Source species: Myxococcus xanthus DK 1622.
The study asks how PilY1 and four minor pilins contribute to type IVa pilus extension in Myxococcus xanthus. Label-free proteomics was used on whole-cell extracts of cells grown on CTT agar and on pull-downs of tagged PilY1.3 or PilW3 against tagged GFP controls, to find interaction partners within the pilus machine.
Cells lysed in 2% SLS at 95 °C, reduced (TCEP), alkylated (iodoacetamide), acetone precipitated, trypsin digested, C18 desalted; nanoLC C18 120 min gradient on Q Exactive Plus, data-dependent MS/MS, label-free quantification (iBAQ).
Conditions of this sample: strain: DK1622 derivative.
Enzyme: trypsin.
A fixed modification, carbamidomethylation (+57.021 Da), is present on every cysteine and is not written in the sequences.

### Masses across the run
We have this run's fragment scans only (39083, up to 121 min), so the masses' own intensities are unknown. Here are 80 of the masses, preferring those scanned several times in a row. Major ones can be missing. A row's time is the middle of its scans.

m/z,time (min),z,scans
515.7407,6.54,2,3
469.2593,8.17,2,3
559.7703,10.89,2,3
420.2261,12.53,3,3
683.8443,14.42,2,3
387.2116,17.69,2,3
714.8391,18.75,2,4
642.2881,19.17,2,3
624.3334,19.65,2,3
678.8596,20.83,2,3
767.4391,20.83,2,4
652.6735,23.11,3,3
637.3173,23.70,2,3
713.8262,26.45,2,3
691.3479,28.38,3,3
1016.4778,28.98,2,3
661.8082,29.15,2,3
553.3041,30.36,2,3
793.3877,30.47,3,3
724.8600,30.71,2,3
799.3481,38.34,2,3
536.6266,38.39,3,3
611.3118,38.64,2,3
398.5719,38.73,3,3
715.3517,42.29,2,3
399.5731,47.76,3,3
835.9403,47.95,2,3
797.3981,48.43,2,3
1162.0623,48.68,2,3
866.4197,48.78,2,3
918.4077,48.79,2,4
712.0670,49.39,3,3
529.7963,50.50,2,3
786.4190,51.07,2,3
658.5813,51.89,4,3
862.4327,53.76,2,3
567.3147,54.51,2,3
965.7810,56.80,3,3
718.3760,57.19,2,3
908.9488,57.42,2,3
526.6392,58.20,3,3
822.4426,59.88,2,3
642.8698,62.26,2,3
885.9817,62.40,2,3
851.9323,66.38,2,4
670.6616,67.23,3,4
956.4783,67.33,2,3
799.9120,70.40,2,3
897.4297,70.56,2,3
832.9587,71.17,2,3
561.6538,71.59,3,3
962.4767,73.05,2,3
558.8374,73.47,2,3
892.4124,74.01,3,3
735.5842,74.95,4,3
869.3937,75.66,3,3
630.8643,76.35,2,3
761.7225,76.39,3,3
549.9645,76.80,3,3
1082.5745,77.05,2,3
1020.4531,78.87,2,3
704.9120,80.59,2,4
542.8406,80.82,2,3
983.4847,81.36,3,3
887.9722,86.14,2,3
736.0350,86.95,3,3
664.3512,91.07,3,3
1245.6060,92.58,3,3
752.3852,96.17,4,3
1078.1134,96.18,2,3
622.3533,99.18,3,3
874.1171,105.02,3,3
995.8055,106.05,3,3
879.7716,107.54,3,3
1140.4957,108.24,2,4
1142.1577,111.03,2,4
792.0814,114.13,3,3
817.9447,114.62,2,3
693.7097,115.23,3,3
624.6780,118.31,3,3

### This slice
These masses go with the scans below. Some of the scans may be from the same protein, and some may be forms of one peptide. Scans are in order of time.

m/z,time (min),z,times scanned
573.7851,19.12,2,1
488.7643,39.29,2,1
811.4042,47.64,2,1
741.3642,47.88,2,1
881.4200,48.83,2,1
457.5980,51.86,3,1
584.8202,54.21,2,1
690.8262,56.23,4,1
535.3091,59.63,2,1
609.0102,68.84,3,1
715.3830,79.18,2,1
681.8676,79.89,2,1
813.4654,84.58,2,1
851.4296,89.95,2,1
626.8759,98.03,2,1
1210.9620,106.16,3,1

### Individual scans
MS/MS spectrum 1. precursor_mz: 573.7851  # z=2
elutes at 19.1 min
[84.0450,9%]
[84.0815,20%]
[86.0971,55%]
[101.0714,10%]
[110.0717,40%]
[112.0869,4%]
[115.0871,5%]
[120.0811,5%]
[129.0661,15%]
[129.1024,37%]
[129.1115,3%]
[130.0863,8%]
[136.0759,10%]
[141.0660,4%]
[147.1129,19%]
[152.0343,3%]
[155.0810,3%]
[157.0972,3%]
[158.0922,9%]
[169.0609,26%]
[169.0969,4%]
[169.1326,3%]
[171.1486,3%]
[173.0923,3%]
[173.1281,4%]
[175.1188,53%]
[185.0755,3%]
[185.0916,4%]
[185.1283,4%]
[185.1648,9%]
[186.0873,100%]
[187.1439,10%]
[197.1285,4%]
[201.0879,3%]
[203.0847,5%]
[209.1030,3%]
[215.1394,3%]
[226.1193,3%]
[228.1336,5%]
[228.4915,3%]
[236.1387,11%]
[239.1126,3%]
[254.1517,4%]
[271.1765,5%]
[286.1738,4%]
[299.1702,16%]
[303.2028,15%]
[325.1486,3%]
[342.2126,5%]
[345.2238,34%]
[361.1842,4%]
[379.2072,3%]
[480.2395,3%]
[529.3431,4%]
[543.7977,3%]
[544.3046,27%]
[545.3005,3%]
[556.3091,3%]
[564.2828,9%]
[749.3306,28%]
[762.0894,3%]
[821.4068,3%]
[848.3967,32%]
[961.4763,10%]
Leading candidate: GQIVSDEDGVK
P(correct): 0.99
Source protein: Cell division ATP-binding protein FtsE (ftsE, Q1D0D8)
Fragment matches: 186.0873 is b2, 86.0971 is L/I immonium, 129.1024 is y1-H2O, 848.3967 is y8, 749.3306 is y7, 169.0609 is b2-NH3, 84.0815 is K-NH3 immonium, 147.1129 is y1, 299.1702 is b3, 303.2028 is y3, 101.0714 is Q immonium, 961.4763 is y9, 84.0450 is E-H2O immonium, 158.0922 is a2, 130.0863 is y1-NH3, 271.1765 is a3, 286.1738 is y3-NH3, 157.0972 is internal GV

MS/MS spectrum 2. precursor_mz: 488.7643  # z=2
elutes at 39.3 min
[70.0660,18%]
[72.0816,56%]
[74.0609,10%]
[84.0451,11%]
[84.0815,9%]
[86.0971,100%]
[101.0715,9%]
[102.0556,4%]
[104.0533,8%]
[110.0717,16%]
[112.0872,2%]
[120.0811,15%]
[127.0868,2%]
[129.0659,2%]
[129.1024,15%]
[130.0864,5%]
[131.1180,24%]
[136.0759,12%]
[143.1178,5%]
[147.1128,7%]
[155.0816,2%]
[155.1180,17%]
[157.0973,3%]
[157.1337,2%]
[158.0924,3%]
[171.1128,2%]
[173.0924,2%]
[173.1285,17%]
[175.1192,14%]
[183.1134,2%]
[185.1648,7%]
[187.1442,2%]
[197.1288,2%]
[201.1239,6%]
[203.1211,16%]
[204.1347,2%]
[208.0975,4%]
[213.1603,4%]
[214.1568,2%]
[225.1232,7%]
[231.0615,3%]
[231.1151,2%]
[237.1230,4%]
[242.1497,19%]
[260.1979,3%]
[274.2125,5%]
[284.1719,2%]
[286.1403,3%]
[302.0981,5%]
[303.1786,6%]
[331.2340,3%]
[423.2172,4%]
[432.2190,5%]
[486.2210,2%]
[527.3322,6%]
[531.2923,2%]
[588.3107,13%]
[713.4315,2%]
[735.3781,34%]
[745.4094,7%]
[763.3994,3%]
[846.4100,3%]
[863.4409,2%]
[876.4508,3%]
Leading candidate: LQFGVEAGR
P(correct): 0.99
Source protein: Uncharacterized protein (MXAN_0584, Q1DES1)
Fragment matches: 86.0971 is L/I immonium, 72.0816 is V immonium, 735.3781 is y7, 242.1497 is b2, 129.1024 is internal GV-CO, 120.0811 is F immonium, 175.1192 is y1, 588.3107 is y6, 84.0451 is E-H2O immonium, 101.0715 is Q immonium, 225.1232 is b2-NH3, 303.1786 is y3, 432.2190 is y4, 208.0975 is y4-NH3^2+, 102.0556 is E immonium, 423.2172 is y8-H2O^2+, 286.1403 is internal GVE, 157.0973 is internal GV, 846.4100 is y8-NH3, 158.0924 is y1-NH3, 531.2923 is y5, 863.4409 is y8, 214.1568 is a2, 129.0659 is internal AG, 112.0872 is R-NH3 immonium

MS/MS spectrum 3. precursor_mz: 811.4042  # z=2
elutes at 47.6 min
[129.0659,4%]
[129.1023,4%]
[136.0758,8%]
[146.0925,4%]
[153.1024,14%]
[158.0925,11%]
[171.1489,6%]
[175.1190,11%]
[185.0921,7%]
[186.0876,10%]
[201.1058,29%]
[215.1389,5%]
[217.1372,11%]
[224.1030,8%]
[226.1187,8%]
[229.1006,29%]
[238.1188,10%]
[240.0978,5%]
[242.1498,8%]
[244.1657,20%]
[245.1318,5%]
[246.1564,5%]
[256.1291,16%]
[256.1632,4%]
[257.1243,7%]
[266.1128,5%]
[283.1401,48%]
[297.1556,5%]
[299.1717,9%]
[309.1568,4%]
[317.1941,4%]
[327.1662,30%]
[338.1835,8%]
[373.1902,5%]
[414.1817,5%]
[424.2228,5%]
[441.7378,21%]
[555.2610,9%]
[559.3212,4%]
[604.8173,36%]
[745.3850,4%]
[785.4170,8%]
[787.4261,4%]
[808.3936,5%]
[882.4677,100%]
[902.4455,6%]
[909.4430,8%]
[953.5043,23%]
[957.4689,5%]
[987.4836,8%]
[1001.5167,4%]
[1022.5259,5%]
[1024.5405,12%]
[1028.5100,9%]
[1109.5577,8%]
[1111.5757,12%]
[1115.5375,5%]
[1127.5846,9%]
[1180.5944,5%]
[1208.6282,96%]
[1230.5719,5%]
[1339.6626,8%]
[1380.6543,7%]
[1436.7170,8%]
Leading candidate: NAPMPSAAPPEIEAAR
P(correct): 0.99
Source protein: Uncharacterized protein (MXAN_0584, Q1DES1)
Fragment matches: 882.4677 is y8, 1208.6282 is y12, 283.1401 is b3, 604.8173 is y12^2+, 327.1662 is internal PSAA, 229.1006 is internal PM, 201.1058 is internal PM-CO, 953.5043 is y9, 441.7378 is y8^2+, 256.1291 is internal PSA, 1111.5757 is y11, 1024.5405 is y10, 175.1190 is y1, 158.0925 is a2, 238.1188 is internal PSA-H2O, 186.0876 is b2, 555.2610 is internal PMPSAA, 785.4170 is y7, 1436.7170 is y14, 1339.6626 is y13, 185.0921 is internal PS, 266.1128 is b3-NH3, 414.1817 is b4, 246.1564 is y2, 317.1941 is y3, 559.3212 is y5
Probable second peptide in the scan: MLQQPQAEDYVVATNETHTVR, charge 3, m/z 810.73; its peaks: 245.1318 is b2, 373.1902 is b3, 957.4689 is y8, 1028.5100 is y9, 1127.5846 is y10

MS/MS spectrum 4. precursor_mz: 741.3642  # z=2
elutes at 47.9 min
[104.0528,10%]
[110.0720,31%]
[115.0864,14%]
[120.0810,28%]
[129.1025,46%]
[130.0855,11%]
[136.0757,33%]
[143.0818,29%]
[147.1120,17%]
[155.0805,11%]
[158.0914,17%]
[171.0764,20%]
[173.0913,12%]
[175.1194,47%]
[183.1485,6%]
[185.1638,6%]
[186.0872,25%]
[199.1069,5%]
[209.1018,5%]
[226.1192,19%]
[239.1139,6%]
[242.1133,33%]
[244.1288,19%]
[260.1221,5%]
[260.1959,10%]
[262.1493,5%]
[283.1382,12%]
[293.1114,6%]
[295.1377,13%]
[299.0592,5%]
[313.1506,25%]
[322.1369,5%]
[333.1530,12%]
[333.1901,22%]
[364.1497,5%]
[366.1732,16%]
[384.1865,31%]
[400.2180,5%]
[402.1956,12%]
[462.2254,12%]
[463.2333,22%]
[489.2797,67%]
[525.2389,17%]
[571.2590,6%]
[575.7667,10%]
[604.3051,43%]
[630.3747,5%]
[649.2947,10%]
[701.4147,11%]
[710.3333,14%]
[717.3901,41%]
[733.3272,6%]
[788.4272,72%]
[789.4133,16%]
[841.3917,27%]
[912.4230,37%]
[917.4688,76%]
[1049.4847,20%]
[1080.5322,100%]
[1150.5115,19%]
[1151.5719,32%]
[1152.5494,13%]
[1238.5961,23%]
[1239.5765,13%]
Leading candidate: AATSAYEALDGVASR
P(correct): 0.99
Source protein: Uncharacterized protein (MXAN_0584, Q1DES1)
Fragment matches: 1080.5322 is y10, 917.4688 is y9, 788.4272 is y8, 489.2797 is y5, 175.1194 is y1, 604.3051 is y6, 717.3901 is y7, 136.0757 is Y immonium, 242.1133 is internal ATS-H2O, 1151.5719 is y11, 384.1865 is b5-H2O, 143.0818 is b2, 313.1506 is b4-H2O, 1238.5961 is y12, 333.1901 is y3, 244.1288 is b3, 226.1192 is b3-H2O, 158.0914 is y1-NH3, 115.0864 is a2, 173.0913 is internal AT, 402.1956 is b5, 155.0805 is internal AT-H2O, 293.1114 is internal YE, 364.1497 is internal AYE, 260.1221 is internal ATS, 262.1493 is y2

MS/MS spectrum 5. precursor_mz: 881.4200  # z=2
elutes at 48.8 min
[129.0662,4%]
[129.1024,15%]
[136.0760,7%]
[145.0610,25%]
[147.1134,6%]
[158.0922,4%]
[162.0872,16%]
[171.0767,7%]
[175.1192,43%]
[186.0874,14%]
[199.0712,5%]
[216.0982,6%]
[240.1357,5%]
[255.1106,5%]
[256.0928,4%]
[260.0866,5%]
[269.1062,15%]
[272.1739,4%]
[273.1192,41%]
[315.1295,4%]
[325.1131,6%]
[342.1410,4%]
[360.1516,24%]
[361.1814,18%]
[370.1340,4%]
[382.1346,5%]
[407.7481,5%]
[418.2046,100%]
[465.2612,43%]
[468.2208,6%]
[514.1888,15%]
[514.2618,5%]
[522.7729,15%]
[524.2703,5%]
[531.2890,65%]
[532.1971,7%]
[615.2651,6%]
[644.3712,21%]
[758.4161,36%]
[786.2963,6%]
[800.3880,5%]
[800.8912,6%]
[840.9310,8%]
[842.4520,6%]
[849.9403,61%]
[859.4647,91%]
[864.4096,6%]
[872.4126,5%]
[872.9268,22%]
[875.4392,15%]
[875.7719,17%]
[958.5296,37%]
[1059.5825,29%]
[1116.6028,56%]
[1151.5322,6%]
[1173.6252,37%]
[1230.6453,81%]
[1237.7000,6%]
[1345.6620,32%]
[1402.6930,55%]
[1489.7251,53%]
Leading candidate: SGQSGDGGGTVTNLLGGER
P(correct): 0.99
Source protein: Uncharacterized protein (MXAN_0584, Q1DES1)
Fragment matches: 418.2046 is y4, 859.4647 is y8, 1230.6453 is y13, 531.2890 is y5, 1116.6028 is y11, 1402.6930 is y15, 1489.7251 is y16, 175.1192 is y1, 273.1192 is b3, 958.5296 is y9, 1173.6252 is y12, 758.4161 is y7, 1345.6620 is y14, 1059.5825 is y10, 145.0610 is b2, 360.1516 is b4, 644.3712 is y6, 361.1814 is y3, 514.1888 is b6-H2O, 186.0874 is internal GQ, 532.1971 is b6, 786.2963 is b10-H2O, 800.8912 is y17-H2O^2+ 13C, 216.0982 is internal QS, 260.0866 is internal SGD, 255.1106 is b3-H2O, 800.3880 is y17-H2O^2+, 872.4126 is prec-H2O^2+, 514.2618 is y5-NH3, 342.1410 is b4-H2O, 256.0928 is b3-NH3, 158.0922 is y1-NH3

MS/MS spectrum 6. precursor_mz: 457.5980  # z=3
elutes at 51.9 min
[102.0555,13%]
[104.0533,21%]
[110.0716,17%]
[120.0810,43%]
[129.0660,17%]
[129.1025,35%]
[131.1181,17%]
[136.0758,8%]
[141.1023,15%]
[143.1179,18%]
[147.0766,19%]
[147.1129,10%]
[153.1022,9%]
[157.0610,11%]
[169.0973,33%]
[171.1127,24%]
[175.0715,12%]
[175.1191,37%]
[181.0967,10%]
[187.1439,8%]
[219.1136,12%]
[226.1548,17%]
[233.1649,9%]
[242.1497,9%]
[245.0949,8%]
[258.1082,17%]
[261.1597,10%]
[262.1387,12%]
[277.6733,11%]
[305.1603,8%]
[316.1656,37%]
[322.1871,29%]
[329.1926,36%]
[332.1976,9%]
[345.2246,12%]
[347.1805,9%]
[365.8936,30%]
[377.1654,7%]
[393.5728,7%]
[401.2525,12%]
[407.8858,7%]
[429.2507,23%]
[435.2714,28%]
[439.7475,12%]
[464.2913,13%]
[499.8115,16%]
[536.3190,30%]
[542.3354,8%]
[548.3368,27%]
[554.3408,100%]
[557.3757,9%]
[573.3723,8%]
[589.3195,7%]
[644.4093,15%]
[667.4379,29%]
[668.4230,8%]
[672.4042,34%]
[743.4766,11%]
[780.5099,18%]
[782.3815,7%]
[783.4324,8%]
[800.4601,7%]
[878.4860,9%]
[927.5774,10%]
Leading candidate: SSTPAFILPKPGR
P(correct): 0.99
Source protein: Uncharacterized protein (MXAN_0584, Q1DES1)
Fragment matches: 554.3408 is y5, 120.0810 is F immonium, 316.1656 is internal PAF, 175.1191 is y1, 329.1926 is y3, 365.8936 is y10^3+, 548.3368 is y10^2+, 429.2507 is internal PAFI, 147.0766 is a2, 780.5099 is y7, 258.1082 is b3-H2O, 499.8115 is y9^2+, 464.2913 is y8^2+, 175.0715 is b2, 277.6733 is y5^2+, 157.0610 is b2-H2O, 927.5774 is y8, 332.1976 is internal AFI, 542.3354 is internal PAFIL
Probable second peptide in the scan: LQDVLGLR, charge 2, m/z 457.28; its peaks: 242.1497 is b2, 345.2246 is y3, 557.3757 is y5, 672.4042 is y6, 800.4601 is y7

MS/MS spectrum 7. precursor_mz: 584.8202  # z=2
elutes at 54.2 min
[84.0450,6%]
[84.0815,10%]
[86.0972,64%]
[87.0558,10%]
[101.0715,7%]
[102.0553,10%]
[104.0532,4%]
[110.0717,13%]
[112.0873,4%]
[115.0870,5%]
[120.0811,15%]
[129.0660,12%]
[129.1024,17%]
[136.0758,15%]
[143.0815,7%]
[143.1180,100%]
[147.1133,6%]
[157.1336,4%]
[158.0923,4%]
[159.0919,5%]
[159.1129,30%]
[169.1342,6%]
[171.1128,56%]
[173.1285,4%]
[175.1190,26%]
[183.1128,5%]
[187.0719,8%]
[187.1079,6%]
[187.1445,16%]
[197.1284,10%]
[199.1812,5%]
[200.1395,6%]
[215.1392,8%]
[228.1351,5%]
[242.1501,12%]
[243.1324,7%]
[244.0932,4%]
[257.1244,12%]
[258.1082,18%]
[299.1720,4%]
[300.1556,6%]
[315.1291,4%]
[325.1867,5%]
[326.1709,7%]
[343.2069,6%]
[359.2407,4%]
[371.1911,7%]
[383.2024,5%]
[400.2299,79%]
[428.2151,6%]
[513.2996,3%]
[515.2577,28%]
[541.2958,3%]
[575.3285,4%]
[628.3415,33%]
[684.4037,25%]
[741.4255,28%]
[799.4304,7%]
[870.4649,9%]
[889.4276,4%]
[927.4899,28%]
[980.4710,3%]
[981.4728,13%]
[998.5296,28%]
Leading candidate: GIAGELLDGPAR
P(correct): 0.99
Source protein: Uncharacterized protein (MXAN_0584, Q1DES1)
Fragment matches: 143.1180 is a2, 400.2299 is y4, 86.0972 is L/I immonium, 171.1128 is b2, 628.3415 is y6, 998.5296 is y10, 515.2577 is y5, 741.4255 is y7, 927.4899 is y9, 175.1190 is y1, 258.1082 is internal AGE, 129.0660 is internal AG, 242.1501 is b3, 102.0553 is E immonium, 870.4649 is y8, 187.0719 is internal GE, 215.1392 is internal EL-CO, 101.0715 is internal AG-CO, 243.1324 is internal EL, 371.1911 is internal IAGE, 343.2069 is y3, 300.1556 is internal GEL, 84.0450 is E-H2O immonium, 428.2151 is b5, 383.2024 is y4-NH3, 299.1720 is b4, 112.0873 is R-NH3 immonium, 158.0923 is y1-NH3, 513.2996 is a6, 541.2958 is b6

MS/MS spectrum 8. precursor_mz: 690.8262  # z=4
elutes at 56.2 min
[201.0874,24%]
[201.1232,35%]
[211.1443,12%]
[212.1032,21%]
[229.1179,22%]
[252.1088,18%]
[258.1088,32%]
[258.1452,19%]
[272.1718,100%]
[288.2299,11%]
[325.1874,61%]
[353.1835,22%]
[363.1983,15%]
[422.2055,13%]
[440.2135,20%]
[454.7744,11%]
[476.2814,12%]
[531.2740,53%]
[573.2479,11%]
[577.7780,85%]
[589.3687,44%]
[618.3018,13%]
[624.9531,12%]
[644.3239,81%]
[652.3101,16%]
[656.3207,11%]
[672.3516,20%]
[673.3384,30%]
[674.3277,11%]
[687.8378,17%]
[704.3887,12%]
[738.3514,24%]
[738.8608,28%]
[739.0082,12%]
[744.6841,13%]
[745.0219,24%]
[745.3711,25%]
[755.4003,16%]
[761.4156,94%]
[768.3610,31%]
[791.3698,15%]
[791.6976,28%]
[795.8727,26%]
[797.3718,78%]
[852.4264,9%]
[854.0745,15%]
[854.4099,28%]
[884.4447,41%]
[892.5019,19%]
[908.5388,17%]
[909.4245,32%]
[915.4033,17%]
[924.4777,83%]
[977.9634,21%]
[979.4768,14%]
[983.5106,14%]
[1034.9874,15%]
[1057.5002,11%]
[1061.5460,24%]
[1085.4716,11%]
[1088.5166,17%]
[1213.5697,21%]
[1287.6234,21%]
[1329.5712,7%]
Leading candidate: EAGLSAYNHNLDTSPEHYGDIISTR
P(correct): 0.99
Source protein: Biotin synthase (bioB, Q1DCV9)
Fragment matches: 761.4156 is y7, 924.4777 is y8, 644.3239 is y11^2+, 797.3718 is y21^3+, 531.2740 is y9^2+, 589.3687 is y5, 201.1232 is internal LS, 909.4245 is y16^2+, 258.1088 is b3, 768.3610 is y20^3+, 854.4099 is y23^3+ 13C, 795.8727 is y14^2+, 1061.5460 is y9, 745.0219 is y19^3+ 13C, 738.3514 is y13^2+, 201.0874 is b2, 353.1835 is b4-H2O, 229.1179 is internal LD, 977.9634 is y17^2+, 1287.6234 is y11, 440.2135 is b5-H2O, 258.1452 is internal GLS, 252.1088 is internal NH, 687.8378 is y12^2+, 652.3101 is y17^3+, 363.1983 is y3, 854.0745 is y23^3+, 1034.9874 is y18^2+, 744.6841 is y19^3+, 476.2814 is y4, 704.3887 is y6, 852.4264 is y15^2+

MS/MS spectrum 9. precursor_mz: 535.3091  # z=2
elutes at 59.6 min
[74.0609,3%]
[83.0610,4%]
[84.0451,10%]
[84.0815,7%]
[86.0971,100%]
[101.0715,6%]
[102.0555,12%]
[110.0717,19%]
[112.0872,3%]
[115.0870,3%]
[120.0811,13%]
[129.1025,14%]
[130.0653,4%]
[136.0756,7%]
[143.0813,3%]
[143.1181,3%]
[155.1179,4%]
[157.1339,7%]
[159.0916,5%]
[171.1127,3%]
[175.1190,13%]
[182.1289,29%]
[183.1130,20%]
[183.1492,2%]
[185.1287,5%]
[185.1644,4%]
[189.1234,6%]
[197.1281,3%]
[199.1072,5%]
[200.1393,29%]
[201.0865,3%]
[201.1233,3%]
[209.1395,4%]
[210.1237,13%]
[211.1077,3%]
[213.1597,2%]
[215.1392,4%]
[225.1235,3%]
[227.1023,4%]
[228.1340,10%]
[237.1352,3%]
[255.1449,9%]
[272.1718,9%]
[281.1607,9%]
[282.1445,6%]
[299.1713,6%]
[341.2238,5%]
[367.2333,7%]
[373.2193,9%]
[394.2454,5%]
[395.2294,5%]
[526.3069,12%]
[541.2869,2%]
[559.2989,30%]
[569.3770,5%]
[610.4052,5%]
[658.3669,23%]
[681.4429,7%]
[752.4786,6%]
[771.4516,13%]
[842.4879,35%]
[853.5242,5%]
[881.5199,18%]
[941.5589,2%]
Leading candidate: QVALVWTPR
P(correct): 0.99
Source protein: Uncharacterized protein (MXAN_0584, Q1DES1)
Fragment matches: 86.0971 is L/I immonium, 842.4879 is y7, 559.2989 is y4, 200.1393 is a2, 658.3669 is y5, 175.1190 is y1, 210.1237 is b2-H2O, 771.4516 is y6, 526.3069 is prec-H2O^2+, 84.0451 is Q-NH3 immonium, 228.1340 is b2, 255.1449 is y2-NH3, 272.1718 is y2, 281.1607 is b3-H2O, 373.2193 is y3, 157.1339 is internal AL-CO, 299.1713 is b3, 282.1445 is b3-NH3, 101.0715 is a1, 395.2294 is b4-NH3, 394.2454 is b4-H2O, 159.0916 is W immonium, 199.1072 is internal TP, 185.1287 is internal AL, 185.1644 is internal LV-CO, 74.0609 is T immonium, 112.0872 is R-NH3 immonium, 211.1077 is b2-NH3, 143.1181 is internal VA-CO, 171.1127 is internal VA, 541.2869 is y4-H2O, 941.5589 is y8, 213.1597 is internal LV

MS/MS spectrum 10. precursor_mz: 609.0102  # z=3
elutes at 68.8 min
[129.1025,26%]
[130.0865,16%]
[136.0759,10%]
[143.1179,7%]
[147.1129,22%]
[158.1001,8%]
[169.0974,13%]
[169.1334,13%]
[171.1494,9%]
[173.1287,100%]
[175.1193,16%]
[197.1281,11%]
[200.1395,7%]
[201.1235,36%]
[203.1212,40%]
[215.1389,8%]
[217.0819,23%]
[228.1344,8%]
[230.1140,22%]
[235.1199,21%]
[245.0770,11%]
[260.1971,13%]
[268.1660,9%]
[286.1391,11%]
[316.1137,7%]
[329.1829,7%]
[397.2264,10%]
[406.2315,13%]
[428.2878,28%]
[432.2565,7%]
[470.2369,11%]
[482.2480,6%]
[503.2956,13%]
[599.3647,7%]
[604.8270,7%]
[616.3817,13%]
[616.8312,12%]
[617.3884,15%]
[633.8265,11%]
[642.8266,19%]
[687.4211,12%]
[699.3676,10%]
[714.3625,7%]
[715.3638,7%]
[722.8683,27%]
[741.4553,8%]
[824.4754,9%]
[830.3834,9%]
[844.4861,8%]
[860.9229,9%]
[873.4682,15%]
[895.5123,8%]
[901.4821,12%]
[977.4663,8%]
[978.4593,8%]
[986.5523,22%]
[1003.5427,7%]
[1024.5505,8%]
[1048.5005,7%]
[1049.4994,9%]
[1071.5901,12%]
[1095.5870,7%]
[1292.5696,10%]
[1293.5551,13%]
Leading candidate: HPVAVLHGLCAELPALK
P(correct): 0.99
Source protein: Uncharacterized protein (MXAN_0584, Q1DES1)
Fragment matches: 428.2878 is y4, 129.1025 is y1-H2O, 147.1129 is y1, 235.1199 is b2, 642.8266 is b12^2+, 130.0865 is y1-NH3, 617.3884 is b6, 260.1971 is y2, 406.2315 is b8^2+, 901.4821 is y8, 1071.5901 is y10, 633.8265 is b12-H2O^2+, 699.3676 is b13^2+, 397.2264 is b8-H2O^2+, 268.1660 is internal PVA, 741.4553 is y7, 844.4861 is y16^2+, 604.8270 is y11^2+, 599.3647 is b6-H2O
Probable second peptide in the scan: DGLTQVVFEPDHAEAHALAGSLR, charge 4, m/z 609.06; its peaks: 175.1193 is y1, 286.1391 is b3, 432.2565 is y4, 503.2956 is y5, 616.3817 is y6, 824.4754 is y8, 895.5123 is y9, 1024.5505 is y10, 1095.5870 is y11

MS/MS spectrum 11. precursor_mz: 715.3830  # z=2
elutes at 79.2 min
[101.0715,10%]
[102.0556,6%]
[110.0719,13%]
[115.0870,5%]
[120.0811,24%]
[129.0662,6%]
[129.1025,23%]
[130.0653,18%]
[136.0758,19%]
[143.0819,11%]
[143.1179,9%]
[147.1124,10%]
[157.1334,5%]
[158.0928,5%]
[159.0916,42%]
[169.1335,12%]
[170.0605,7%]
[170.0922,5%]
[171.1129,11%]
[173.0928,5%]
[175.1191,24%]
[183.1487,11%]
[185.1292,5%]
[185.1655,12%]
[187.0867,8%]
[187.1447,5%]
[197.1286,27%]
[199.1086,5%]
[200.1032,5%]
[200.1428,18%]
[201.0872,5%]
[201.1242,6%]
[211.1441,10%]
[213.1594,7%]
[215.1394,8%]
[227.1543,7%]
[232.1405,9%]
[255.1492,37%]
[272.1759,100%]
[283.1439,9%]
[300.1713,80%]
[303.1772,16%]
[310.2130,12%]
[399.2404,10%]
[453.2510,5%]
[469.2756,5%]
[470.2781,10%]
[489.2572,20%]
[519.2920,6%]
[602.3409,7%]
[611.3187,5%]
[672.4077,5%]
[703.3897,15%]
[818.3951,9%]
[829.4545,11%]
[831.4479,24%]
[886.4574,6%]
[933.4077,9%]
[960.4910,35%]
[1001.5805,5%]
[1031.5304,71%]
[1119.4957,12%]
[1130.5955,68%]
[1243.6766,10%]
Leading candidate: WLVAEQTLWAGR
P(correct): 0.99
Source protein: Uncharacterized protein (MXAN_0584, Q1DES1)
Fragment matches: 272.1759 is a2, 300.1713 is b2, 1031.5304 is y9, 1130.5955 is y10, 159.0916 is W immonium, 960.4910 is y8, 197.1286 is internal TL-H2O, 831.4479 is y7, 175.1191 is y1, 489.2572 is y4, 303.1772 is y3, 703.3897 is y6, 185.1655 is internal LV-CO, 171.1129 is internal VA, 470.2781 is b4, 101.0715 is Q immonium, 1243.6766 is y11, 399.2404 is b3, 143.1179 is internal VA-CO, 232.1405 is y2, 215.1394 is internal TL, 602.3409 is y5, 213.1594 is internal LV, 102.0556 is E immonium, 129.0662 is internal AG, 158.0928 is y1-NH3, 173.0928 is internal AE-CO, 201.0872 is internal AE, 187.1447 is internal TL-CO

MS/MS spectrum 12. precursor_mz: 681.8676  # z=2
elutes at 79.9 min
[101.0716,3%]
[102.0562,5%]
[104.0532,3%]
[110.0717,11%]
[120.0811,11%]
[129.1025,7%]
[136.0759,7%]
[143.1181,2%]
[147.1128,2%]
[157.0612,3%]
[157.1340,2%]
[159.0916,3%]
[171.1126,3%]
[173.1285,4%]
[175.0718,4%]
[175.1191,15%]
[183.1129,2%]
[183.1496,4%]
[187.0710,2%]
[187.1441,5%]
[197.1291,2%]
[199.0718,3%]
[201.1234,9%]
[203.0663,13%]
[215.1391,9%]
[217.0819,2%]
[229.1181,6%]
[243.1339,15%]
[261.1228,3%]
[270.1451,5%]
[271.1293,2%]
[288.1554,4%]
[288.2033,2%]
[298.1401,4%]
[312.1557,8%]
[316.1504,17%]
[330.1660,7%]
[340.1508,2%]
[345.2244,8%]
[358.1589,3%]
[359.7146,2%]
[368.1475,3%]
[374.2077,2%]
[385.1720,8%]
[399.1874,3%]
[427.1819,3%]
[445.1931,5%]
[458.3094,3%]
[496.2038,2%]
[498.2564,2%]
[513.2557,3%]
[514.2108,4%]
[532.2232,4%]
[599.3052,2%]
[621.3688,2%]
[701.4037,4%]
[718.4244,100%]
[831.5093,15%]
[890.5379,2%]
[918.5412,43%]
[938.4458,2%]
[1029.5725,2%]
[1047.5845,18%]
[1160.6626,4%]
Leading candidate: SDLESLPYLGLR
P(correct): 0.99
Source protein: Uncharacterized protein (MXAN_0584, Q1DES1)
Fragment matches: 718.4244 is y6, 918.5412 is y8, 1047.5845 is y9, 316.1504 is b3, 243.1339 is internal LE, 831.5093 is y7, 175.1191 is y1, 203.0663 is b2, 201.1234 is internal SL, 215.1391 is internal LE-CO, 312.1557 is internal LES-H2O, 345.2244 is y3, 330.1660 is internal LES, 136.0759 is Y immonium, 229.1181 is internal DL, 445.1931 is b4, 102.0562 is E immonium, 701.4037 is y6-NH3, 175.0718 is a2, 173.1285 is internal SL-CO, 288.1554 is a3, 514.2108 is b5-H2O, 1160.6626 is y10, 532.2232 is b5, 298.1401 is b3-H2O, 358.1589 is internal DLE, 427.1819 is b4-H2O, 199.0718 is internal ES-H2O, 261.1228 is internal PY, 171.1126 is internal LG, 458.3094 is y4, 1029.5725 is y9-H2O, 183.1129 is internal SL-H2O, 621.3688 is y5, 217.0819 is internal ES, 340.1508 is internal DLE-H2O, 359.7146 is y6^2+, 374.2077 is internal LPY, 143.1181 is internal LG-CO, 288.2033 is y2

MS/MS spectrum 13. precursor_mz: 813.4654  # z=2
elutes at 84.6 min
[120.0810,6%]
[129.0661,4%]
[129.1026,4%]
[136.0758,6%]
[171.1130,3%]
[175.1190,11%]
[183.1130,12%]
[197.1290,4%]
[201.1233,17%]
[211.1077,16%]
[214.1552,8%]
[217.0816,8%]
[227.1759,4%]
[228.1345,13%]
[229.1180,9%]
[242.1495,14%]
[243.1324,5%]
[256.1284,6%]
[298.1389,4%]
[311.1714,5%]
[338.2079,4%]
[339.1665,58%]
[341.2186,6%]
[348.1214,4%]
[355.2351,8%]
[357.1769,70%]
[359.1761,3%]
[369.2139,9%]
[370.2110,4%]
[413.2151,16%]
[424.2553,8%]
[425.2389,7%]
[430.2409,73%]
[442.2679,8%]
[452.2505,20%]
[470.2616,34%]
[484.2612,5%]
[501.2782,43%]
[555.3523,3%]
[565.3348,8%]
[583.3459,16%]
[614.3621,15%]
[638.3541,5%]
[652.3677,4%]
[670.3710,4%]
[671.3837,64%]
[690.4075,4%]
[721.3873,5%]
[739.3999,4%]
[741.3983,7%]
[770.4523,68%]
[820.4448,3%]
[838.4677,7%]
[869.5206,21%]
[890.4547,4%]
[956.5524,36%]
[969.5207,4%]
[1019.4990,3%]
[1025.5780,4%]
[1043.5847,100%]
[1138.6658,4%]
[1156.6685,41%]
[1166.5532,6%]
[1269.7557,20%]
Leading candidate: EVQLLSSVVGLAPGTR
P(correct): 0.99
Source protein: Uncharacterized protein (MXAN_0584, Q1DES1)
Fragment matches: 1043.5847 is y11, 430.2409 is y4, 357.1769 is b3, 770.4523 is y8, 671.3837 is y7, 339.1665 is b3-H2O, 501.2782 is y5, 1156.6685 is y12, 956.5524 is y10, 470.2616 is b4, 869.5206 is y9, 1269.7557 is y13, 452.2505 is b4-H2O, 201.1233 is a2, 211.1077 is b2-H2O, 413.2151 is y4-NH3, 583.3459 is b5, 614.3621 is y6, 242.1495 is internal QL, 228.1345 is internal VQ, 175.1190 is y1, 229.1180 is b2, 565.3348 is b5-H2O, 355.2351 is internal QLL, 214.1552 is internal QL-CO, 442.2679 is a4, 838.4677 is b8-H2O, 341.2186 is internal VQL, 256.1284 is internal PGT, 652.3677 is b6-H2O, 690.4075 is y14-H2O^2+, 670.3710 is b6, 739.3999 is b7-H2O, 227.1759 is internal LL, 1138.6658 is y12-H2O, 1025.5780 is y11-H2O, 555.3523 is a5, 171.1130 is internal GL

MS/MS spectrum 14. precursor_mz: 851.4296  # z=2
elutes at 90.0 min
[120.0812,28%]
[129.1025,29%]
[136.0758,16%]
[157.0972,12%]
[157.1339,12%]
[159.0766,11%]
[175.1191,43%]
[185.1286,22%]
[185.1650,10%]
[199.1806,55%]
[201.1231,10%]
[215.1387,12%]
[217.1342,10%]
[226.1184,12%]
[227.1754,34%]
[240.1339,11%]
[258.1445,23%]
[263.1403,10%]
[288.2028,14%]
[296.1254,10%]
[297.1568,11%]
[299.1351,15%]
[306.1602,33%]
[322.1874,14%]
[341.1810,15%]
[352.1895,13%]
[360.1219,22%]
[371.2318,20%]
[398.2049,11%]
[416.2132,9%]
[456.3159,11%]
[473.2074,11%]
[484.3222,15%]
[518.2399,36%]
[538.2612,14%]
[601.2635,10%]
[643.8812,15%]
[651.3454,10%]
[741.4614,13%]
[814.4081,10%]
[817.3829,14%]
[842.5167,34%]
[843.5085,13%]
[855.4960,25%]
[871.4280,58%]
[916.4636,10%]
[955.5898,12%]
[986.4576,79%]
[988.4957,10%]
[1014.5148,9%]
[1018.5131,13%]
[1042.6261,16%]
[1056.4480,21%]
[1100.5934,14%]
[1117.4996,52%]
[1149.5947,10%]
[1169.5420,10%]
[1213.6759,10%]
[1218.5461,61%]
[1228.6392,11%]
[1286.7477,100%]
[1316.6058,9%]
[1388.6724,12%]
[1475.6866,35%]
Leading candidate: LLSGLTMDGYLSEFR
P(correct): 0.99
Source protein: Uncharacterized protein (MXAN_0584, Q1DES1)
Fragment matches: 986.4576 is y8, 1218.5461 is y10, 871.4280 is y7, 199.1806 is a2, 1117.4996 is y9, 175.1191 is y1, 1475.6866 is y13, 227.1754 is b2, 120.0812 is F immonium, 258.1445 is internal LSG, 371.2318 is b4, 136.0758 is Y immonium, 322.1874 is y2, 538.2612 is y4, 215.1387 is internal LT, 240.1339 is internal LSG-H2O, 201.1231 is internal LS, 601.2635 is y10-NH3^2+, 814.4081 is y6, 651.3454 is y5
Probable second peptide in the scan: GVSATPFSLTGSLPLVR, charge 2, m/z 851.48; its peaks: 157.0972 is b2, 416.2132 is b5, 484.3222 is y4, 741.4614 is y7, 955.5898 is y9, 1042.6261 is y10, 1286.7477 is y12

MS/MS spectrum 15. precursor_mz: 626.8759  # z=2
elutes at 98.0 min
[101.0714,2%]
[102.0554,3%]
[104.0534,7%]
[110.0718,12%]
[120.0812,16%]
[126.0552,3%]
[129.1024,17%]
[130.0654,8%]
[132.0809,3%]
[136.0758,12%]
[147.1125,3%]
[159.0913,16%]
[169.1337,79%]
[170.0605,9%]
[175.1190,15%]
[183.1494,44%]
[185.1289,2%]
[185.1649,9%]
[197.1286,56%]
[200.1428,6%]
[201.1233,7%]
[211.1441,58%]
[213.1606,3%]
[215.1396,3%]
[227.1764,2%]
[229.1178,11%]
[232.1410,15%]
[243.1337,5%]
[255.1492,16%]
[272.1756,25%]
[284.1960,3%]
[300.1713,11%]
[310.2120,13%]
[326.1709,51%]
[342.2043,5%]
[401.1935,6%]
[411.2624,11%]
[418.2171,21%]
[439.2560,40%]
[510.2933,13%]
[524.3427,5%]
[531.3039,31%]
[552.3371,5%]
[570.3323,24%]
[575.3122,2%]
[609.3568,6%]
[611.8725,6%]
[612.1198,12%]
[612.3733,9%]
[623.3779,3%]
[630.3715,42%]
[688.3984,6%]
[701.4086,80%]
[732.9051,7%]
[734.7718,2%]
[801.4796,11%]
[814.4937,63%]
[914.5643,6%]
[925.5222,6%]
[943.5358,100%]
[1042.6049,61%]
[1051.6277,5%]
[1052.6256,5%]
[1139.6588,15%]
Leading candidate: LPVELAVLWGR
P(correct): 0.99
Source protein: Uncharacterized protein (MXAN_0584, Q1DES1)
Fragment matches: 943.5358 is y8, 701.4086 is y6, 169.1337 is internal PV-CO, 814.4937 is y7, 1042.6049 is y9, 211.1441 is b2, 197.1286 is internal PV, 326.1709 is internal PVE, 183.1494 is a2, 630.3715 is y5, 439.2560 is b4, 531.3039 is y4, 272.1756 is internal LW-CO, 570.3323 is y10^2+, 418.2171 is y3, 159.0913 is W immonium, 1139.6588 is y10, 175.1190 is y1, 232.1410 is y2, 510.2933 is internal PVELA, 310.2120 is b3, 229.1178 is internal VE, 300.1713 is internal LW, 411.2624 is a4, 185.1649 is internal VL-CO, 201.1233 is internal VE-CO, 609.3568 is internal PVELAV, 925.5222 is y8-H2O, 401.1935 is y3-NH3, 243.1337 is internal EL, 524.3427 is a5, 342.2043 is internal VEL, 552.3371 is b5, 102.0554 is E immonium, 213.1606 is internal VL, 215.1396 is internal EL-CO, 623.3779 is b6, 284.1960 is internal LAV, 185.1289 is internal LA

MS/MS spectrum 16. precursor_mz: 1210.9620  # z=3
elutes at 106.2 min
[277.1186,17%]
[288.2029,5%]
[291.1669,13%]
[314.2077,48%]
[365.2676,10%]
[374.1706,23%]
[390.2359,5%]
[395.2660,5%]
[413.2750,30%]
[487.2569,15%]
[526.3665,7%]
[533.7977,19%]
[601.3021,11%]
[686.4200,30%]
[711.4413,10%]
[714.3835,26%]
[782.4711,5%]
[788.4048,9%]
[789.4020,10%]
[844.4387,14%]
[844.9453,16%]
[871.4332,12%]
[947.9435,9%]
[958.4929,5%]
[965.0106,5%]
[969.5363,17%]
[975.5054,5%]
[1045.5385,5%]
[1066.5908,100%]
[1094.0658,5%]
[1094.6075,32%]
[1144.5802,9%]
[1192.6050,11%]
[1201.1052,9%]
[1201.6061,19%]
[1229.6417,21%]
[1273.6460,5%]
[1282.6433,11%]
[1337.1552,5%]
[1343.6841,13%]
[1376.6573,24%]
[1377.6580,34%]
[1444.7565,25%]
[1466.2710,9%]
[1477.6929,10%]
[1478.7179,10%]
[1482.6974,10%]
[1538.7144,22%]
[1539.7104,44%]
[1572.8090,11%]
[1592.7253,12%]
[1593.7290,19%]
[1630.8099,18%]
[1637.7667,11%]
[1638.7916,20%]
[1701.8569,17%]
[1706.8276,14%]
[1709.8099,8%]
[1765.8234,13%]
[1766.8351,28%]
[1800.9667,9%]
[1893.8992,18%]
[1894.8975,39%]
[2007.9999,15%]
Leading candidate: no reliable match
A peptide near this m/z would explain some peaks: SIIVLGAGAVGCEFASVFNHVGSK, charge 2, m/z 1210.13; its peaks: 291.1669 is y3, 314.2077 is b3, 390.2359 is y4, 413.2750 is b4, 711.4413 is b8, 788.4048 is y7, 1045.5385 is y10, 1192.6050 is y11, 1538.7144 is y14, 1637.7667 is y15, 1765.8234 is y17, 1893.8992 is y19

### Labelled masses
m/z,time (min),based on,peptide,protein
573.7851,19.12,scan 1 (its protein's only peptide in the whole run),GQIVSDEDGVK,ftsE (rests on one peptide)
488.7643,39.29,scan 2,LQFGVEAGR,Uncharacterized protein (Q1DES1)
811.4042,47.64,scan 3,NAPMPSAAPPEIEAAR,Uncharacterized protein (Q1DES1)
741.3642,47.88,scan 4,AATSAYEALDGVASR,Uncharacterized protein (Q1DES1)
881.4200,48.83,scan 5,SGQSGDGGGTVTNLLGGER,Uncharacterized protein (Q1DES1)
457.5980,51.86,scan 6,SSTPAFILPKPGR,Uncharacterized protein (Q1DES1)
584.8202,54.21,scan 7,GIAGELLDGPAR,Uncharacterized protein (Q1DES1)
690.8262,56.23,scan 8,EAGLSAYNHNLDTSPEHYGDIISTR,bioB
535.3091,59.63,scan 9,QVALVWTPR,Uncharacterized protein (Q1DES1)
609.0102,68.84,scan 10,HPVAVLHGLCAELPALK,Uncharacterized protein (Q1DES1)
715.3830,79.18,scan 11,WLVAEQTLWAGR,Uncharacterized protein (Q1DES1)
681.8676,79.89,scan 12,SDLESLPYLGLR,Uncharacterized protein (Q1DES1)
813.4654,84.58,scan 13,EVQLLSSVVGLAPGTR,Uncharacterized protein (Q1DES1)
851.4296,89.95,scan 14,LLSGLTMDGYLSEFR,Uncharacterized protein (Q1DES1)
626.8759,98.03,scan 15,LPVELAVLWGR,Uncharacterized protein (Q1DES1)
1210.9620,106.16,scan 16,not assigned,-

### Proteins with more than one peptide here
- Scans 2, 3, 4, 5, 6, 7, 9, 10, 11, 12, 13, 14 and 15: 13 peptides of Uncharacterized protein (MXAN_0584, Q1DES1). These scans cover residues 56-74, 185-212, 234-245, 255-271, 290-314, 319-330, 384-392, 397-407, 483-497 and 501-528 of its 543 residues.